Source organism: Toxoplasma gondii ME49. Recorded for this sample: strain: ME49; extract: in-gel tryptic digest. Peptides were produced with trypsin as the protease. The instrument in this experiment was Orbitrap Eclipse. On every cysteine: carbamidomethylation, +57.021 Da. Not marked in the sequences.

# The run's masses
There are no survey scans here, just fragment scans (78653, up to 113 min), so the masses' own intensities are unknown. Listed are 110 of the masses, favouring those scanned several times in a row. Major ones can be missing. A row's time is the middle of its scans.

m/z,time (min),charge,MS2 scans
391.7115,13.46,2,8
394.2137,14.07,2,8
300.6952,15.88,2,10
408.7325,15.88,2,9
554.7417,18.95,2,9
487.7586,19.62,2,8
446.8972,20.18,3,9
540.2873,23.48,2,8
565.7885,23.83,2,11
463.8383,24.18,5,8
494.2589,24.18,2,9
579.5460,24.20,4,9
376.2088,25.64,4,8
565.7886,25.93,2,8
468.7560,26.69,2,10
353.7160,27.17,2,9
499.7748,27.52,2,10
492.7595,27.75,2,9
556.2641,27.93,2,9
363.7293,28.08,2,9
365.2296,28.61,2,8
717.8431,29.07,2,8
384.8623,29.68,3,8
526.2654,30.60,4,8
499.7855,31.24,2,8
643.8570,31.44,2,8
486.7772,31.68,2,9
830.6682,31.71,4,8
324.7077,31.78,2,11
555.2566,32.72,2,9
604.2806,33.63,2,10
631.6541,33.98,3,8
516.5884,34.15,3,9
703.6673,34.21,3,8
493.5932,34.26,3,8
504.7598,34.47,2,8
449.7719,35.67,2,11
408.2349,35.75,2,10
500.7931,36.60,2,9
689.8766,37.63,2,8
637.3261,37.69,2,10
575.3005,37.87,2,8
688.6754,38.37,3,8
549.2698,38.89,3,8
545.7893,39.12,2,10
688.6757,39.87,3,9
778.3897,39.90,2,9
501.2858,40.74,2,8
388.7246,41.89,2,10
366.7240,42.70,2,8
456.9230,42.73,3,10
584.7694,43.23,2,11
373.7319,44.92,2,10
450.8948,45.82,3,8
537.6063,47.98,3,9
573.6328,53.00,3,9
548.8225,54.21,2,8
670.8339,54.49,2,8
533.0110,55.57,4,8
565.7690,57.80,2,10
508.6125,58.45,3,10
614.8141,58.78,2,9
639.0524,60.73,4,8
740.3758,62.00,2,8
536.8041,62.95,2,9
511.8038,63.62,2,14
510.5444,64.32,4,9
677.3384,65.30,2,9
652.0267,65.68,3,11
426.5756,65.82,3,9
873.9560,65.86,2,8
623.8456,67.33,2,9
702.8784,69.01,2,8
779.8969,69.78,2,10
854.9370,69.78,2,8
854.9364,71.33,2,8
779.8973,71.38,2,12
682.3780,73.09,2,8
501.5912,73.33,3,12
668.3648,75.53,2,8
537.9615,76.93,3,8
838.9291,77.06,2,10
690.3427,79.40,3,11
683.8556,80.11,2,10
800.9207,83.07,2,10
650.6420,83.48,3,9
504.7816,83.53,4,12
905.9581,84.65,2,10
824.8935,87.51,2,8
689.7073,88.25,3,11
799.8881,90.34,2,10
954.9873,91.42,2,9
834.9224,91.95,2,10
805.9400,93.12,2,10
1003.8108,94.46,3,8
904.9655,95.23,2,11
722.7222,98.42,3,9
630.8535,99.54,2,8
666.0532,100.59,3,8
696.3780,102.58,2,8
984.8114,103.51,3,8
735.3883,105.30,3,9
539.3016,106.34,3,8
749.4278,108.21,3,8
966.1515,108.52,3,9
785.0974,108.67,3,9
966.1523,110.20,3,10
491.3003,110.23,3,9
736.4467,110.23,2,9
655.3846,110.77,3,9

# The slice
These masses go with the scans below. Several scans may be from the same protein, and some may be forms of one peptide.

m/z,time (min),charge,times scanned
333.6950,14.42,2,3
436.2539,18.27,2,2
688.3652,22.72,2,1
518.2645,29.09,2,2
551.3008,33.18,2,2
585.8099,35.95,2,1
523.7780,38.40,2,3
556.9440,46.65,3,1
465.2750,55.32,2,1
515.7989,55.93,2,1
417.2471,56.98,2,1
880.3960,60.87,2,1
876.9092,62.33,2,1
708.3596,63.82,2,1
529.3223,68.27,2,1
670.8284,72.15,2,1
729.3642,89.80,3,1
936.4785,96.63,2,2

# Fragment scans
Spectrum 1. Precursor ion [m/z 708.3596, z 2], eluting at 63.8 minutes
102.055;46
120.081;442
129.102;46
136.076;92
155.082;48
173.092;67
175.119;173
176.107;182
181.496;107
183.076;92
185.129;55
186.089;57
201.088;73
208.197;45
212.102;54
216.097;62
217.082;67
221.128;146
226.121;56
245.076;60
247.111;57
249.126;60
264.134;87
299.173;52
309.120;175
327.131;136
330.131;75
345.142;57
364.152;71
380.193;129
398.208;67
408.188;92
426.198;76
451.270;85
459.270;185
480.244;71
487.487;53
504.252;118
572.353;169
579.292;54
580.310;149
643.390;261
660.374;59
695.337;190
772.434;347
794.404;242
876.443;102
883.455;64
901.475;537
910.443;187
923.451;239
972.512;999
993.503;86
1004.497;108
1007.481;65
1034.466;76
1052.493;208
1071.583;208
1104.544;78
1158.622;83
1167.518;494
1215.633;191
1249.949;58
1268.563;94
Suggested sequence: EAGSVAEEALGNIR - 0.99
Protein: ATP-binding cassette transporter ABC.B1 (ABCB1, A0A125YSH6)
Labelled peaks: 972.512 [y9]; 901.475 [y8]; 772.434 [y7]; 643.390 [y6]; 1071.583 [y10]; 1215.633 [y12]; 459.270 [y4]; 175.119 [y1]; 572.353 [y5]; 327.131 [b4-H2O]; 183.076 [b2-H2O]; 1158.622 [y11]; 426.198 [b5-H2O]; 330.131 [int. AEE]; 201.088 [b2]; 173.092 [a2]; 216.097 [int. AGS]; 345.142 [b4]; 185.129 [int. AL]; 102.055 [a1]

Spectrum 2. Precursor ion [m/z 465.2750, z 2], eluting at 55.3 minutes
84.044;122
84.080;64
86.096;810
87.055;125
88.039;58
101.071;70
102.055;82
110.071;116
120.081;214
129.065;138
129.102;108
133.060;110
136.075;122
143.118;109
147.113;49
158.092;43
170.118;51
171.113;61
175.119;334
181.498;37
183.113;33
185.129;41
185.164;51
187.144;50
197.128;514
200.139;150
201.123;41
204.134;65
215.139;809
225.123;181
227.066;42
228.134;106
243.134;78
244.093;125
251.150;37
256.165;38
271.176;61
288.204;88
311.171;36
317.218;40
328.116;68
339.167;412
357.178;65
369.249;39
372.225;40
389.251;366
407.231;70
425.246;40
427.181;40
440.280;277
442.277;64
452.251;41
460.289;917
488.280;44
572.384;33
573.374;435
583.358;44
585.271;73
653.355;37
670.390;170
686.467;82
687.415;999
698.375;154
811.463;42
Suggested sequence: EINLATLR - 0.99
Protein: ATP-binding cassette transporter ABC.B1 (ABCB1, A0A125YSH6)
Labelled peaks: 687.415 [y6]; 460.289 [y4]; 86.096 [immonium L/I]; 215.139 [a2]; 573.374 [y5]; 339.167 [b3-H2O]; 389.251 [y3]; 175.119 [y1]; 225.123 [b2-H2O]; 670.390 [y6-NH3]; 200.139 [int. IN-CO]; 87.055 [immonium N]; 84.044 [immonium E-H2O]; 228.134 [int. IN]; 288.204 [y2]; 102.055 [a1]; 243.134 [b2]; 357.178 [b3]; 442.277 [y4-H2O]; 271.176 [y2-NH3]; 158.092 [y1-NH3]; 452.251 [b4-H2O]; 185.129 [int. LA]; 372.225 [y3-NH3]

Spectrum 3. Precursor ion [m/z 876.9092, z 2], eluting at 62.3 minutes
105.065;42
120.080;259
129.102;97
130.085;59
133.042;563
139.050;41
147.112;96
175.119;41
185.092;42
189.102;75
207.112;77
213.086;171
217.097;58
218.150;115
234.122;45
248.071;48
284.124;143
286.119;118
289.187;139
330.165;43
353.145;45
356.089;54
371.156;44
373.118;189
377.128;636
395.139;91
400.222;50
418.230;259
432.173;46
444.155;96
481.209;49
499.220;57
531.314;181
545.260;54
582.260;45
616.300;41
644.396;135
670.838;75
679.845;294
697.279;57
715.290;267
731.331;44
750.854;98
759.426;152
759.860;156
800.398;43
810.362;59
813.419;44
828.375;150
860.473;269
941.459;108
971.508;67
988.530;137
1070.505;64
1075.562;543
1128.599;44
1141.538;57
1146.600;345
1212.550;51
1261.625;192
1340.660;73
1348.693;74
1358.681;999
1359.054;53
Suggested sequence: FSCPDASQTDIIEAAK - 0.99
Protein: ATP-binding cassette transporter ABC.B1 (ABCB1, A0A125YSH6)
Labelled peaks: 1358.681 [y13]; 377.128 [b3-H2O]; 133.042 [immonium C(cam)]; 1075.562 [y10]; 1146.600 [y11]; 679.845 [y13(2+)]; 860.473 [y8]; 120.080 [immonium F]; 418.230 [y4]; 1261.625 [y12]; 373.118 [int. CPD]; 531.314 [y5]; 213.086 [int. PD]; 759.860 [y14(2+)]; 759.426 [y7]; 284.124 [int. PDA]; 289.187 [y3]; 988.530 [y9]; 644.396 [y6]; 218.150 [y2]; 750.854 [y14-H2O(2+)]; 129.102 [y1-H2O]; 147.112 [y1]; 444.155 [int. CPDA]; 395.139 [b3]; 207.112 [a2]; 670.838 [y13-H2O(2+)]; 1340.660 [y13-H2O]; 971.508 [y9-NH3]; 130.085 [y1-NH3]; 217.097 [b2-H2O]; 400.222 [y4-H2O]; 248.071 [int. SC]; 432.173 [int. SQTD]; 1128.599 [y11-H2O]; 371.156 [int. PDAS]; 330.165 [int. TDI]; 185.092 [int. PD-CO]

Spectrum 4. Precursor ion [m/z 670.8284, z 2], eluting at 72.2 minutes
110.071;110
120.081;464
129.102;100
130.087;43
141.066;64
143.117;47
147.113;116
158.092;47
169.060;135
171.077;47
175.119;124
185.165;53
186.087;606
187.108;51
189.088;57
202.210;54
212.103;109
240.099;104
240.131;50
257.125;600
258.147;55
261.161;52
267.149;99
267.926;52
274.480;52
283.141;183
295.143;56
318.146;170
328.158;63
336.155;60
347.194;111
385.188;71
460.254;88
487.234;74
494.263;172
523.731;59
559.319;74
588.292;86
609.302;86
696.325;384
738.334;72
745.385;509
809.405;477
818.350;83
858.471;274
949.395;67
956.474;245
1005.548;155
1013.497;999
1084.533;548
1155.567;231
Suggested sequence: ANAAGFISDFAEK - 0.99
Protein: ATP-binding cassette transporter ABC.B1 (ABCB1, A0A125YSH6)
Labelled peaks: 1013.497 [y9]; 186.087 [b2]; 257.125 [b3]; 1084.533 [y10]; 809.405 [y7]; 120.081 [immonium F]; 696.325 [y6]; 956.474 [y8]; 1155.567 [y11]; 494.263 [y4]; 169.060 [b2-NH3]; 147.113 [y1]; 347.194 [y3]; 240.099 [b3-NH3]; 129.102 [y1-H2O]; 385.188 [b5]; 258.147 [y2-H2O]; 261.161 [int. FI]; 158.092 [a2]; 130.087 [y1-NH3]

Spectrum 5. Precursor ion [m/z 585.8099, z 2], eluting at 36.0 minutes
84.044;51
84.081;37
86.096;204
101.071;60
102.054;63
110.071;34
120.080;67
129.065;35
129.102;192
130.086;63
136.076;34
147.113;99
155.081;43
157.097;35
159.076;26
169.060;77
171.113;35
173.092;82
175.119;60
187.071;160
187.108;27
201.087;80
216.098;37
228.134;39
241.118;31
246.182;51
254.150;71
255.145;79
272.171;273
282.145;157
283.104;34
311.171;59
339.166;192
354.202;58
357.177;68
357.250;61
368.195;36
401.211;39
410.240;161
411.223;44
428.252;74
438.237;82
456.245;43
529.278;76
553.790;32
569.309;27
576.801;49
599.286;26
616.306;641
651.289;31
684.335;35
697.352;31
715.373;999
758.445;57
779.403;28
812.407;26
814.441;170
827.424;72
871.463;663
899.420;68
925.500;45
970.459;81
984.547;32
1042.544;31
Suggested sequence: EGLGVVSQEPR - 0.99
Protein: ATP-binding cassette transporter ABC.B1 (ABCB1, A0A125YSH6)
Labelled peaks: 715.373 [y6]; 871.463 [y8]; 616.306 [y5]; 272.171 [y2]; 86.096 [immonium L/I]; 339.166 [b4-H2O]; 129.102 [int. GV-CO]; 814.441 [y7]; 187.071 [b2]; 282.145 [b3-H2O]; 438.237 [b5-H2O]; 255.145 [y2-NH3]; 169.060 [b2-H2O]; 529.278 [y4]; 428.252 [a5]; 357.177 [b4]; 102.054 [a1]; 101.071 [immonium Q]; 175.119 [y1]; 84.044 [immonium E-H2O]; 576.801 [parent-H2O(2+)]; 456.245 [b5]; 228.134 [int. GLG]; 401.211 [y3]; 216.098 [int. SQ]; 171.113 [int. GL]; 157.097 [int. GV]; 984.547 [y9]; 187.108 [int. VS]; 159.076 [a2]

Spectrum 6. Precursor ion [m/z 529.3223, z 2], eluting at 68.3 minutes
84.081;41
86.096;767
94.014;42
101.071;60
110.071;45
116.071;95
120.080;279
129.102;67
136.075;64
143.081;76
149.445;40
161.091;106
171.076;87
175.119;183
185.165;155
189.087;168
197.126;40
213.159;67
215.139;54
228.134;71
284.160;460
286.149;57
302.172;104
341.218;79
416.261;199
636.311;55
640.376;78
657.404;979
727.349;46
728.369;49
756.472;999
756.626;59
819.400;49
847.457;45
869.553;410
Suggested sequence: STIVQLLQR - 0.99
Protein: ATP-binding cassette transporter ABC.B1 (ABCB1, A0A125YSH6)
Labelled peaks: 756.472 [y6]; 657.404 [y5]; 86.096 [immonium L/I]; 284.160 [b3-H2O]; 869.553 [y7]; 416.261 [y3]; 175.119 [y1]; 189.087 [b2]; 185.165 [int. IV-CO]; 161.091 [a2]; 302.172 [b3]; 171.076 [b2-H2O]; 341.218 [int. IVQ]; 640.376 [y5-NH3]; 228.134 [int. VQ]; 213.159 [int. IV]; 101.071 [immonium Q]; 286.149 [y2-NH3]; 215.139 [int. TI]; 197.126 [int. TI-H2O]

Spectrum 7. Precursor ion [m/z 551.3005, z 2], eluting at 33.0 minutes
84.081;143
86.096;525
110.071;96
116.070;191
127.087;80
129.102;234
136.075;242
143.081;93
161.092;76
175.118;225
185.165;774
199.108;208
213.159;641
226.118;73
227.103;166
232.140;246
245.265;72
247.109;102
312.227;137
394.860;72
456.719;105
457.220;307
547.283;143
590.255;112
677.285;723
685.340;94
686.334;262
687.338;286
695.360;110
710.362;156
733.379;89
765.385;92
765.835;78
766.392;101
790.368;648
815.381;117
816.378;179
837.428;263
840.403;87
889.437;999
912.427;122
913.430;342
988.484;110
Suggested sequence: IVVLSNEDGR - 0.99
Protein: ATP-binding cassette transporter ABC.B1 (ABCB1, A0A125YSH6)
Labelled peaks: 889.437 [y8]; 185.165 [a2]; 677.285 [y6]; 790.368 [y7]; 213.159 [b2]; 86.096 [immonium L/I]; 232.140 [y2]; 175.118 [y1]; 312.227 [b3]; 590.255 [y5]

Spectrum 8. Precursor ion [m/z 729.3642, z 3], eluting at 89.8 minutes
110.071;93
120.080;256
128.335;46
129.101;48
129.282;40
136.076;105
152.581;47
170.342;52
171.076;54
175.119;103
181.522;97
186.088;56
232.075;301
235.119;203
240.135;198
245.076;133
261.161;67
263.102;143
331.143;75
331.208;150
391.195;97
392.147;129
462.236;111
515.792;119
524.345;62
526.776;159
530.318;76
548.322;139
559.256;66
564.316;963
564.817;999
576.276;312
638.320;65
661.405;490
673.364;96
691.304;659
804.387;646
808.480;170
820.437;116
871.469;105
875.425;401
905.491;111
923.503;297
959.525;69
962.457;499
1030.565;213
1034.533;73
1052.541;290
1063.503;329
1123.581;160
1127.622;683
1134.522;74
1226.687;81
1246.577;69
Suggested sequence: HPSILIFDEATSALDNASER - 0.99
Protein: ATP-binding cassette transporter ABC.B1 (ABCB1, A0A125YSH6)
Labelled peaks: 691.304 [y6]; 804.387 [y7]; 962.457 [y9]; 661.405 [b6]; 875.425 [y8]; 1063.503 [y10]; 576.276 [y5]; 923.503 [b8]; 1052.541 [b9]; 120.080 [immonium F]; 235.119 [b2]; 808.480 [b7]; 1123.581 [b10]; 526.776 [b9(2+)]; 331.208 [b6(2+)]; 263.102 [int. FD]; 548.322 [b5]; 245.076 [int. DE]; 392.147 [int. FDE]; 905.491 [b8-H2O]; 462.236 [y4]; 175.119 [y1]; 391.195 [y3]; 110.071 [immonium H]; 1034.533 [b9-H2O]; 261.161 [int. IF]; 524.345 [int. PSILI]; 186.088 [int. NA]

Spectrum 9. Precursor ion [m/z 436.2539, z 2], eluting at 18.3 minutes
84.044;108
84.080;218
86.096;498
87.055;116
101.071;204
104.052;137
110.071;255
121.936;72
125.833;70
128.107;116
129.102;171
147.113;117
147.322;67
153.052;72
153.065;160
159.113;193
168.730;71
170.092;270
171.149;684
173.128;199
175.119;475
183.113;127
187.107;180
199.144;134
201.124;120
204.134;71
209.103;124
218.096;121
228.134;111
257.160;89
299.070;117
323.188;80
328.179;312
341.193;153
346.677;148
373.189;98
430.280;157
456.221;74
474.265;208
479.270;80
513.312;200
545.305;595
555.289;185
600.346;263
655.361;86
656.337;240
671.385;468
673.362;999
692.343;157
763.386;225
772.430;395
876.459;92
Suggested sequence: VVQAALDR - 0.98
Protein: ATP-binding cassette transporter ABC.B1 (ABCB1, A0A125YSH6)
Labelled peaks: 673.362 [y6]; 171.149 [a2]; 545.305 [y5]; 86.096 [immonium L/I]; 175.119 [y1]; 772.430 [y7]; 328.179 [y6-H2O(2+)]; 656.337 [y6-NH3]; 474.265 [y4]; 101.071 [immonium Q]; 199.144 [b2]; 228.134 [int. VQ]; 84.044 [immonium Q-NH3]

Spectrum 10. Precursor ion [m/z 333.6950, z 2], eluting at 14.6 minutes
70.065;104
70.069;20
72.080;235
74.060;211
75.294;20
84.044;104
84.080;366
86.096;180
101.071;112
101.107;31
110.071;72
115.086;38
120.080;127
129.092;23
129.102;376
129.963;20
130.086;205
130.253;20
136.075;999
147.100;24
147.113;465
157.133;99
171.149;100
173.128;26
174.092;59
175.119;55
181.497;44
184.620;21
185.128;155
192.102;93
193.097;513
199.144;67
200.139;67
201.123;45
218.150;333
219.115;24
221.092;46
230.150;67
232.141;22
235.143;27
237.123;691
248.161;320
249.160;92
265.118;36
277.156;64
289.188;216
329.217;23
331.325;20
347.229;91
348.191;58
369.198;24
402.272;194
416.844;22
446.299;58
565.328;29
Suggested sequence: not identified

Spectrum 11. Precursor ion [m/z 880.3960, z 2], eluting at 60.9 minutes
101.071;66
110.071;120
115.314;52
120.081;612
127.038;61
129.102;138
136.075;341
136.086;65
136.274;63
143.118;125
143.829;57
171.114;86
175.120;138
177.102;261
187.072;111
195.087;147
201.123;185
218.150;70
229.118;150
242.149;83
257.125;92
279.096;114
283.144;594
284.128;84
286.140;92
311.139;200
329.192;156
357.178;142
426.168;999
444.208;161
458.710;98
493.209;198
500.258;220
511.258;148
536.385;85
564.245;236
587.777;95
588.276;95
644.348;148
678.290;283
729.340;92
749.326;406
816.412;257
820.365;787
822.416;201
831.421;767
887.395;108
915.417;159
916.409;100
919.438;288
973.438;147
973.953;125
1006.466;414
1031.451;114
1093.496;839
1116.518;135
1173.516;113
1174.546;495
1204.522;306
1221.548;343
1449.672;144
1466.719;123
Suggested sequence: FYDLQSSVAANACDAK - 0.90
Protein: ATP-binding cassette transporter ABC.B1 (ABCB1, A0A125YSH6)
Labelled peaks: 426.168 [b3]; 1093.496 [y11]; 820.365 [y8]; 120.081 [immonium F]; 283.144 [a2]; 1006.466 [y10]; 749.326 [y7]; 1221.548 [y12]; 136.075 [immonium Y]; 1204.522 [y12-NH3]; 919.438 [y9]; 678.290 [y6]; 564.245 [y5]; 311.139 [b2]; 493.209 [y4]; 201.123 [y2-NH3]; 444.208 [int. DLQS]; 229.118 [int. DL]; 1449.672 [y14]; 357.178 [int. DLQ]; 129.102 [y1-H2O]; 143.118 [int. VA-CO]; 279.096 [int. YD]; 187.072 [int. DA]; 257.125 [int. AAN]; 171.114 [int. VA]; 242.149 [int. LQ]; 218.150 [y2]; 101.071 [immonium Q]

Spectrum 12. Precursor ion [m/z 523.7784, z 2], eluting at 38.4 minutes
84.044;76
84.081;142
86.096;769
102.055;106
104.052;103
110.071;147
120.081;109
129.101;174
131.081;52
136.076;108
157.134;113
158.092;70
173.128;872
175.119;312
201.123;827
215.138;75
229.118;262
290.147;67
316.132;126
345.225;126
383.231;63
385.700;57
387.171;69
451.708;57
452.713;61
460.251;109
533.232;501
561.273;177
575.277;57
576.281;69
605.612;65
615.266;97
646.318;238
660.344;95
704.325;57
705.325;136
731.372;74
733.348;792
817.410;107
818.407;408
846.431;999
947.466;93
Suggested sequence: TVISLGGEDR - 0.99
Protein: ATP-binding cassette transporter ABC.B1 (ABCB1, A0A125YSH6)
Labelled peaks: 846.431 [y8]; 173.128 [a2]; 201.123 [b2]; 733.348 [y7]; 86.096 [immonium L/I]; 533.232 [y5]; 175.119 [y1]; 646.318 [y6]; 102.055 [immonium E]; 84.044 [immonium E-H2O]; 158.092 [y1-NH3]; 290.147 [y2]; 383.231 [b4-H2O]

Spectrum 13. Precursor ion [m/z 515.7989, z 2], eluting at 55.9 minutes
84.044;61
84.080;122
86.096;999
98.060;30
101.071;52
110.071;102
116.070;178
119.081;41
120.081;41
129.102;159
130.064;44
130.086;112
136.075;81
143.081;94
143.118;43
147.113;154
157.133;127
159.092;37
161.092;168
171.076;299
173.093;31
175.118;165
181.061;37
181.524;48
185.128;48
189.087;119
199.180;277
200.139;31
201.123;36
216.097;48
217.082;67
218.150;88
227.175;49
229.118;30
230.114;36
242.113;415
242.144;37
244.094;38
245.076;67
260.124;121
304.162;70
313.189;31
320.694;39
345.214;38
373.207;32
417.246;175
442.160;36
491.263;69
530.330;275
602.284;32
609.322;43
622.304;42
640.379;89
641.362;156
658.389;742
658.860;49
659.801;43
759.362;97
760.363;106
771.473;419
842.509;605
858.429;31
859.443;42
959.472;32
Suggested sequence: STAIQLLER - 0.99
Protein: ATP-binding cassette transporter ABC.B1 (ABCB1, A0A125YSH6)
Labelled peaks: 86.096 [immonium L/I]; 658.389 [y5]; 842.509 [y7]; 771.473 [y6]; 242.113 [b3-H2O]; 171.076 [b2-H2O]; 199.180 [int. LL-CO]; 530.330 [y4]; 417.246 [y3]; 161.092 [a2]; 175.118 [y1]; 641.362 [y5-NH3]; 157.133 [int. AI-CO]; 260.124 [b3]; 189.087 [b2]; 640.379 [y5-H2O]; 304.162 [y2]; 84.044 [immonium E-H2O]; 101.071 [immonium Q]; 227.175 [int. LL]; 185.128 [int. AI]; 320.694 [y5-H2O(2+)]; 345.214 [a4]; 373.207 [b4]; 173.093 [int. TA]; 313.189 [int. AIQ]

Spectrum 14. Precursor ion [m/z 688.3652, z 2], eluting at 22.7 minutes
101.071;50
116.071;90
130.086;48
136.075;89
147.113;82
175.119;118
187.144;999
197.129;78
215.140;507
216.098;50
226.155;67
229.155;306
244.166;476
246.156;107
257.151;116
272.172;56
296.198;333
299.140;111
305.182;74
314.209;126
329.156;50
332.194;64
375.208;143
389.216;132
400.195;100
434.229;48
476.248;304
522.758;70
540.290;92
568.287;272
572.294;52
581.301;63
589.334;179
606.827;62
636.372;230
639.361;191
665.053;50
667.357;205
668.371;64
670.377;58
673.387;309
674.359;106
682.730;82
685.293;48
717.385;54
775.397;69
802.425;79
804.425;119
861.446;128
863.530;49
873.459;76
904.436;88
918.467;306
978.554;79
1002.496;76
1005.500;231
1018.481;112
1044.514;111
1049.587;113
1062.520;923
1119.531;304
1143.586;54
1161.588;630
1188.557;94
Suggested sequence: TIVGSGGSQLSGGQK - 0.99
Protein: ATP-binding cassette transporter ABC.B1 (ABCB1, A0A125YSH6)
Labelled peaks: 187.144 [a2]; 1062.520 [y12]; 1161.588 [y13]; 215.140 [b2]; 296.198 [b3-H2O]; 918.467 [y10]; 476.248 [y5]; 1005.500 [y11]; 589.334 [y6]; 389.216 [y4]; 861.446 [y9]; 314.209 [b3]; 804.425 [y8]; 147.113 [y1]; 197.129 [b2-H2O]; 522.758 [y12-H2O(2+)]; 332.194 [y3]; 581.301 [y13(2+)]; 717.385 [y7]; 1143.586 [y13-H2O]; 216.098 [int. SQ]; 101.071 [immonium Q]; 130.086 [y1-NH3]

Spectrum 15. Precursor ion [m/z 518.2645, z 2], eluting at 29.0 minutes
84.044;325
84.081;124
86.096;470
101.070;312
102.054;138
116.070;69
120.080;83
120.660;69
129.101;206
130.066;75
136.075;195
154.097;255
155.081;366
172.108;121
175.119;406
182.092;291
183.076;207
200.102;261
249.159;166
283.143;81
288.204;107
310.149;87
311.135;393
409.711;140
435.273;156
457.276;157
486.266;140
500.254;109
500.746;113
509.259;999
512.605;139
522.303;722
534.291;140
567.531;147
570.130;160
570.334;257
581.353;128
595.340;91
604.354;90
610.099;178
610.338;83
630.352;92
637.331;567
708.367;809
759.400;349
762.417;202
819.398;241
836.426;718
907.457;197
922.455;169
Suggested sequence: QAQADSFIR - 0.99
Protein: ATP-binding cassette transporter ABC.B1 (ABCB1, A0A125YSH6)
Labelled peaks: 509.259 [parent-H2O(2+)]; 708.367 [y6]; 522.303 [y4]; 836.426 [y7]; 637.331 [y5]; 86.096 [immonium L/I]; 175.119 [y1]; 311.135 [b3-NH3]; 84.044 [immonium Q-NH3]; 101.070 [a1]; 182.092 [b2-H2O]; 200.102 [b2]; 819.398 [y7-NH3]; 183.076 [b2-NH3]; 907.457 [y8]; 435.273 [y3]; 409.711 [y7-H2O(2+)]; 172.108 [a2]; 288.204 [y2]; 310.149 [b3-H2O]; 120.080 [immonium F]

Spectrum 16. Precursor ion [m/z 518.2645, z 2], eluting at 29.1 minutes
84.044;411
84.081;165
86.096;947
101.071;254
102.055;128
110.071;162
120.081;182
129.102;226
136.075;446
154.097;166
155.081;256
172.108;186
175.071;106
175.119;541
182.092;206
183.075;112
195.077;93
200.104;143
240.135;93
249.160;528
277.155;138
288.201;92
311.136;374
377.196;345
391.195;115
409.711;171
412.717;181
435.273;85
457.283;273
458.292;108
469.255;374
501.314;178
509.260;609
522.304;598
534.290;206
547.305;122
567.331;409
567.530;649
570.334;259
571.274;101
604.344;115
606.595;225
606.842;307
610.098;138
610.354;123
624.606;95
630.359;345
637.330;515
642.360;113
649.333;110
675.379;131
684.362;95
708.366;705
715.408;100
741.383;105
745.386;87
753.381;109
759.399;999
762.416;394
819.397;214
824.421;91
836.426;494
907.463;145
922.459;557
Same precursor as scan 15 and at about the same time. Shared peaks include that scan's y1, y2, y3, y4, y5, y6, y7 and y8.
Suggested sequence: QAQADSFIR - 0.99
Protein: ATP-binding cassette transporter ABC.B1 (ABCB1, A0A125YSH6)
Labelled peaks: 86.096 [immonium L/I]; 708.366 [y6]; 509.260 [parent-H2O(2+)]; 522.304 [y4]; 175.119 [y1]; 637.330 [y5]; 836.426 [y7]; 84.044 [immonium Q-NH3]; 311.136 [b3-NH3]; 101.071 [a1]; 819.397 [y7-NH3]; 182.092 [b2-H2O]; 172.108 [a2]; 120.081 [immonium F]; 409.711 [y7-H2O(2+)]; 907.463 [y8]; 200.104 [b2]; 183.075 [b2-NH3]; 288.201 [y2]; 435.273 [y3]

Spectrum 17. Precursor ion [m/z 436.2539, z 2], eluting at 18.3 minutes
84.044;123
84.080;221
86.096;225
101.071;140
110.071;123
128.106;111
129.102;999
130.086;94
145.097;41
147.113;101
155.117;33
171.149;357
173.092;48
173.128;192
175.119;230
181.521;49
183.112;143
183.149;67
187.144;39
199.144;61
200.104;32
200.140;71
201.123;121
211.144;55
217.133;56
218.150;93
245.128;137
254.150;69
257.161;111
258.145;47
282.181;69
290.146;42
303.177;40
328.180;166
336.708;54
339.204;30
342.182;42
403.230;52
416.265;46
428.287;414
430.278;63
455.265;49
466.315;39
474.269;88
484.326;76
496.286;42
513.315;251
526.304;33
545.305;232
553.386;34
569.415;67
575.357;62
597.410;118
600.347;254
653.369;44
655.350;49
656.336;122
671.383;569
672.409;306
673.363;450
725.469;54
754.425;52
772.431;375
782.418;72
Same precursor as scan 9 and at about the same time. Recurring here: scan 9's b2, y1, y4, y5, y6 and y7.
Suggested sequence: VVQAALDR - 0.99
Protein: ATP-binding cassette transporter ABC.B1 (ABCB1, A0A125YSH6)
Labelled peaks: 673.363 [y6]; 772.431 [y7]; 171.149 [a2]; 545.305 [y5]; 175.119 [y1]; 86.096 [immonium L/I]; 328.180 [y6-H2O(2+)]; 101.071 [immonium Q]; 84.044 [immonium Q-NH3]; 656.336 [y6-NH3]; 474.269 [y4]; 199.144 [b2]; 754.425 [y7-H2O]; 403.230 [y3]; 655.350 [y6-H2O]; 290.146 [y2]

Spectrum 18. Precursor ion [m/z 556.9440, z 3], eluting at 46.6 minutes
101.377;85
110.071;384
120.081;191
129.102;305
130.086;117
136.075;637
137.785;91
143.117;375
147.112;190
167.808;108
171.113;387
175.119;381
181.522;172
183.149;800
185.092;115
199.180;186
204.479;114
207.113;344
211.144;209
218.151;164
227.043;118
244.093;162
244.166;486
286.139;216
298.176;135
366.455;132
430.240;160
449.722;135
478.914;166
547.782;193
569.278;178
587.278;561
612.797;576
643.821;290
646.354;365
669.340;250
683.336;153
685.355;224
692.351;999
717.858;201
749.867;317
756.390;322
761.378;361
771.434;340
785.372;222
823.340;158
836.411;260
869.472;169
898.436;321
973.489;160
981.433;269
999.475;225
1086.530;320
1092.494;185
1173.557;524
Suggested sequence: VADPLSSTHDAEGLTR - 0.99
Protein: C2 domain-containing protein (TGME49_269990, S8G9G7)
Labelled peaks: 692.351 [y13(2+)]; 183.149 [int. PL-CO]; 587.278 [y11(2+)]; 1173.557 [y11]; 171.113 [b2]; 110.071 [immonium H]; 175.119 [y1]; 143.117 [a2]; 646.354 [y6]; 761.378 [y7]; 898.436 [y8]; 1086.530 [y10]; 749.867 [y14(2+)]; 643.821 [y12(2+)]; 999.475 [y9]; 785.372 [y15(2+)]; 286.139 [b3]; 211.144 [int. PL]; 683.336 [y13-H2O(2+)]; 298.176 [int. PLS]; 449.722 [y8(2+)]

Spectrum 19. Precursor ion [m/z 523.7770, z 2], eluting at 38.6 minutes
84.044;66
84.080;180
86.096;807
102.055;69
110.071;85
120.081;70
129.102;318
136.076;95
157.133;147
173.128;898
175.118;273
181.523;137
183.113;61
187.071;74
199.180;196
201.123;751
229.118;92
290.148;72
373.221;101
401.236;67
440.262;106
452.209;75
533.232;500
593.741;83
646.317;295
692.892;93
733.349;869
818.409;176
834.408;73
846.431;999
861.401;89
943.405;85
Same precursor as scan 12 and at about the same time. The peaks in common include scan 12's b2, y1, y2, y5, y6, y7 and y8.
Suggested sequence: TVISLGGEDR - 0.99
Protein: ATP-binding cassette transporter ABC.B1 (ABCB1, A0A125YSH6)
Labelled peaks: 846.431 [y8]; 173.128 [a2]; 733.349 [y7]; 86.096 [immonium L/I]; 201.123 [b2]; 533.232 [y5]; 646.317 [y6]; 175.118 [y1]; 187.071 [int. GE]; 290.148 [y2]; 102.055 [immonium E]; 401.236 [b4]; 84.044 [immonium E-H2O]; 183.113 [b2-H2O]

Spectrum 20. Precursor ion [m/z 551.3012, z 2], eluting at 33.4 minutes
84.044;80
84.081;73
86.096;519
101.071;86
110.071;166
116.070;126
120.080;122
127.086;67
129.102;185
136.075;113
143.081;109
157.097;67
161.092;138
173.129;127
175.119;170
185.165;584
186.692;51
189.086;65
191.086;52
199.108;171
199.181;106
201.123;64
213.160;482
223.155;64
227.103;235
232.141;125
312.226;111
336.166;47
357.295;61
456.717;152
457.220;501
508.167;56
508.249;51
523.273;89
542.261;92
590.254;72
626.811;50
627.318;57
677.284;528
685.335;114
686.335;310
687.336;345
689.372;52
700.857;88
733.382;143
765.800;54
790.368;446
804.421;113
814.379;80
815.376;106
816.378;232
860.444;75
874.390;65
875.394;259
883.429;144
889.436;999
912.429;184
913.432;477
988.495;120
Same precursor as scan 7 and at about the same time. Recurring here: scan 7's b2, b3, y1, y2, y5, y6, y7 and y8.
Suggested sequence: IVVLSNEDGR - 0.99
Protein: ATP-binding cassette transporter ABC.B1 (ABCB1, A0A125YSH6)
Labelled peaks: 889.436 [y8]; 185.165 [a2]; 677.284 [y6]; 86.096 [immonium L/I]; 213.160 [b2]; 790.368 [y7]; 175.119 [y1]; 232.141 [y2]; 312.226 [b3]; 84.044 [immonium E-H2O]; 590.254 [y5]

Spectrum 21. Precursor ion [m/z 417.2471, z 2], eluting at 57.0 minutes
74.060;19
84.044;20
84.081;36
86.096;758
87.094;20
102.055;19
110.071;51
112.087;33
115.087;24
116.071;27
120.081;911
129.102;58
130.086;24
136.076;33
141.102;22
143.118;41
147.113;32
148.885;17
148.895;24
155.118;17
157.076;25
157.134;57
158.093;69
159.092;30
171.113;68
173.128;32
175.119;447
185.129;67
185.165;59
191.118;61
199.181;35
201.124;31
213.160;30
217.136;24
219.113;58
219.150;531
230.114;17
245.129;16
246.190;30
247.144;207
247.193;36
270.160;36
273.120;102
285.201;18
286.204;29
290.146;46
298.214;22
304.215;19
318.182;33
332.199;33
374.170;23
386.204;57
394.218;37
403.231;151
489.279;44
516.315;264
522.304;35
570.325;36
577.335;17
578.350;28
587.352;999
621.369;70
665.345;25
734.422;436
Suggested sequence: VFALIDR - 0.99
Protein: ATP-binding cassette transporter ABC.B1 (ABCB1, A0A125YSH6)
Labelled peaks: 587.352 [y5]; 120.081 [immonium F]; 86.096 [immonium L/I]; 219.150 [a2]; 175.119 [y1]; 734.422 [y6]; 516.315 [y4]; 247.144 [b2]; 403.231 [y3]; 273.120 [y2-NH3]; 158.093 [y1-NH3]; 185.129 [int. AL]; 191.118 [int. FA-CO]; 219.113 [int. FA]; 386.204 [y3-NH3]; 157.134 [int. AL-CO]; 290.146 [y2]; 570.325 [y5-NH3]; 318.182 [b3]; 332.199 [int. FAL]; 112.087 [immonium R-NH3]; 298.214 [int. ALI]

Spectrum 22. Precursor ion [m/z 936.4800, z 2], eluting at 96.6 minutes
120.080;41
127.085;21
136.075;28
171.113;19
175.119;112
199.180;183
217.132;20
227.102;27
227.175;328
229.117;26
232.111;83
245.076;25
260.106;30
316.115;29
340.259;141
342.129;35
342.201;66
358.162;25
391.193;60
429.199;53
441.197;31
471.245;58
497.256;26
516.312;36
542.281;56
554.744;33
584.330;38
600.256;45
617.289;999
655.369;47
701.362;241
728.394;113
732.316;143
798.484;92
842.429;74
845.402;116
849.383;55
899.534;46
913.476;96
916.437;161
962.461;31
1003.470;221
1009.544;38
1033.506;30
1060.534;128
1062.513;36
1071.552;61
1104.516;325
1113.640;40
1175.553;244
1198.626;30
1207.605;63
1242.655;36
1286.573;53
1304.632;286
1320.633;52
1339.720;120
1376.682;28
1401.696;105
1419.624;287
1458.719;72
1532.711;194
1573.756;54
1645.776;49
Suggested sequence: LLILDEATSALDPESER - 0.99
Protein: ATP-binding cassette transporter ABC.B1 (ABCB1, A0A125YSH6)
Labelled peaks: 617.289 [y5]; 227.175 [b2]; 1104.516 [y10]; 1419.624 [y13]; 1175.553 [y11]; 1003.470 [y9]; 1532.711 [y14]; 199.180 [a2]; 916.437 [y8]; 732.316 [y6]; 340.259 [b3]; 845.402 [y7]; 175.119 [y1]; 342.201 [int. ILD]; 391.193 [y3]; 471.245 [int. ILDE]; 1286.573 [y12-H2O]; 429.199 [int. LDEA]; 1645.776 [y15]; 600.256 [y5-NH3]; 342.129 [int. DPE]; 316.115 [int. DEA]; 227.102 [int. PE]; 229.117 [int. LD]; 358.162 [int. LDE]; 245.076 [int. DE]

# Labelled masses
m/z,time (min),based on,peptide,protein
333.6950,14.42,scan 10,not assigned,-
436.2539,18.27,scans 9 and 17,VVQAALDR,ABCB1
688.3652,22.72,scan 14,TIVGSGGSQLSGGQK,ABCB1
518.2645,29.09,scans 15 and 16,QAQADSFIR,ABCB1
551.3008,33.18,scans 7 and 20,IVVLSNEDGR,ABCB1
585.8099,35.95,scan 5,EGLGVVSQEPR,ABCB1
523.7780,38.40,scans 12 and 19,TVISLGGEDR,ABCB1
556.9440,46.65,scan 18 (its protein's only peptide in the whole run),VADPLSSTHDAEGLTR,C2 domain-containing protein (S8G9G7) (rests on one peptide)
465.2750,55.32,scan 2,EINLATLR,ABCB1
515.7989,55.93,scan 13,STAIQLLER,ABCB1
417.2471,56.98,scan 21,VFALIDR,ABCB1
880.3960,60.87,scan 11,FYDLQSSVAANACDAK,ABCB1
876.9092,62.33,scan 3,FSCPDASQTDIIEAAK,ABCB1
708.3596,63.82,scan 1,EAGSVAEEALGNIR,ABCB1
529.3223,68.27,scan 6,STIVQLLQR,ABCB1
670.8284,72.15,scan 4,ANAAGFISDFAEK,ABCB1
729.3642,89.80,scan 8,HPSILIFDEATSALDNASER,ABCB1
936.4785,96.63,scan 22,LLILDEATSALDPESER,ABCB1

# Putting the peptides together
- Scans 1, 2, 3, 4, 5, 6, 7, 8, 9, 11, 12, 13, 14, 15, 16, 17, 19, 20, 21 and 22: 16 peptides of ATP-binding cassette transporter ABC.B1 (ABCB1, A0A125YSH6). These scans cover residues 226-249, 433-441, 459-477, 507-519, 548-575, 1046-1052, 1118-1142, 1193-1217, 1225-1239, 1254-1270 and 1304-1313 of its 1345 residues.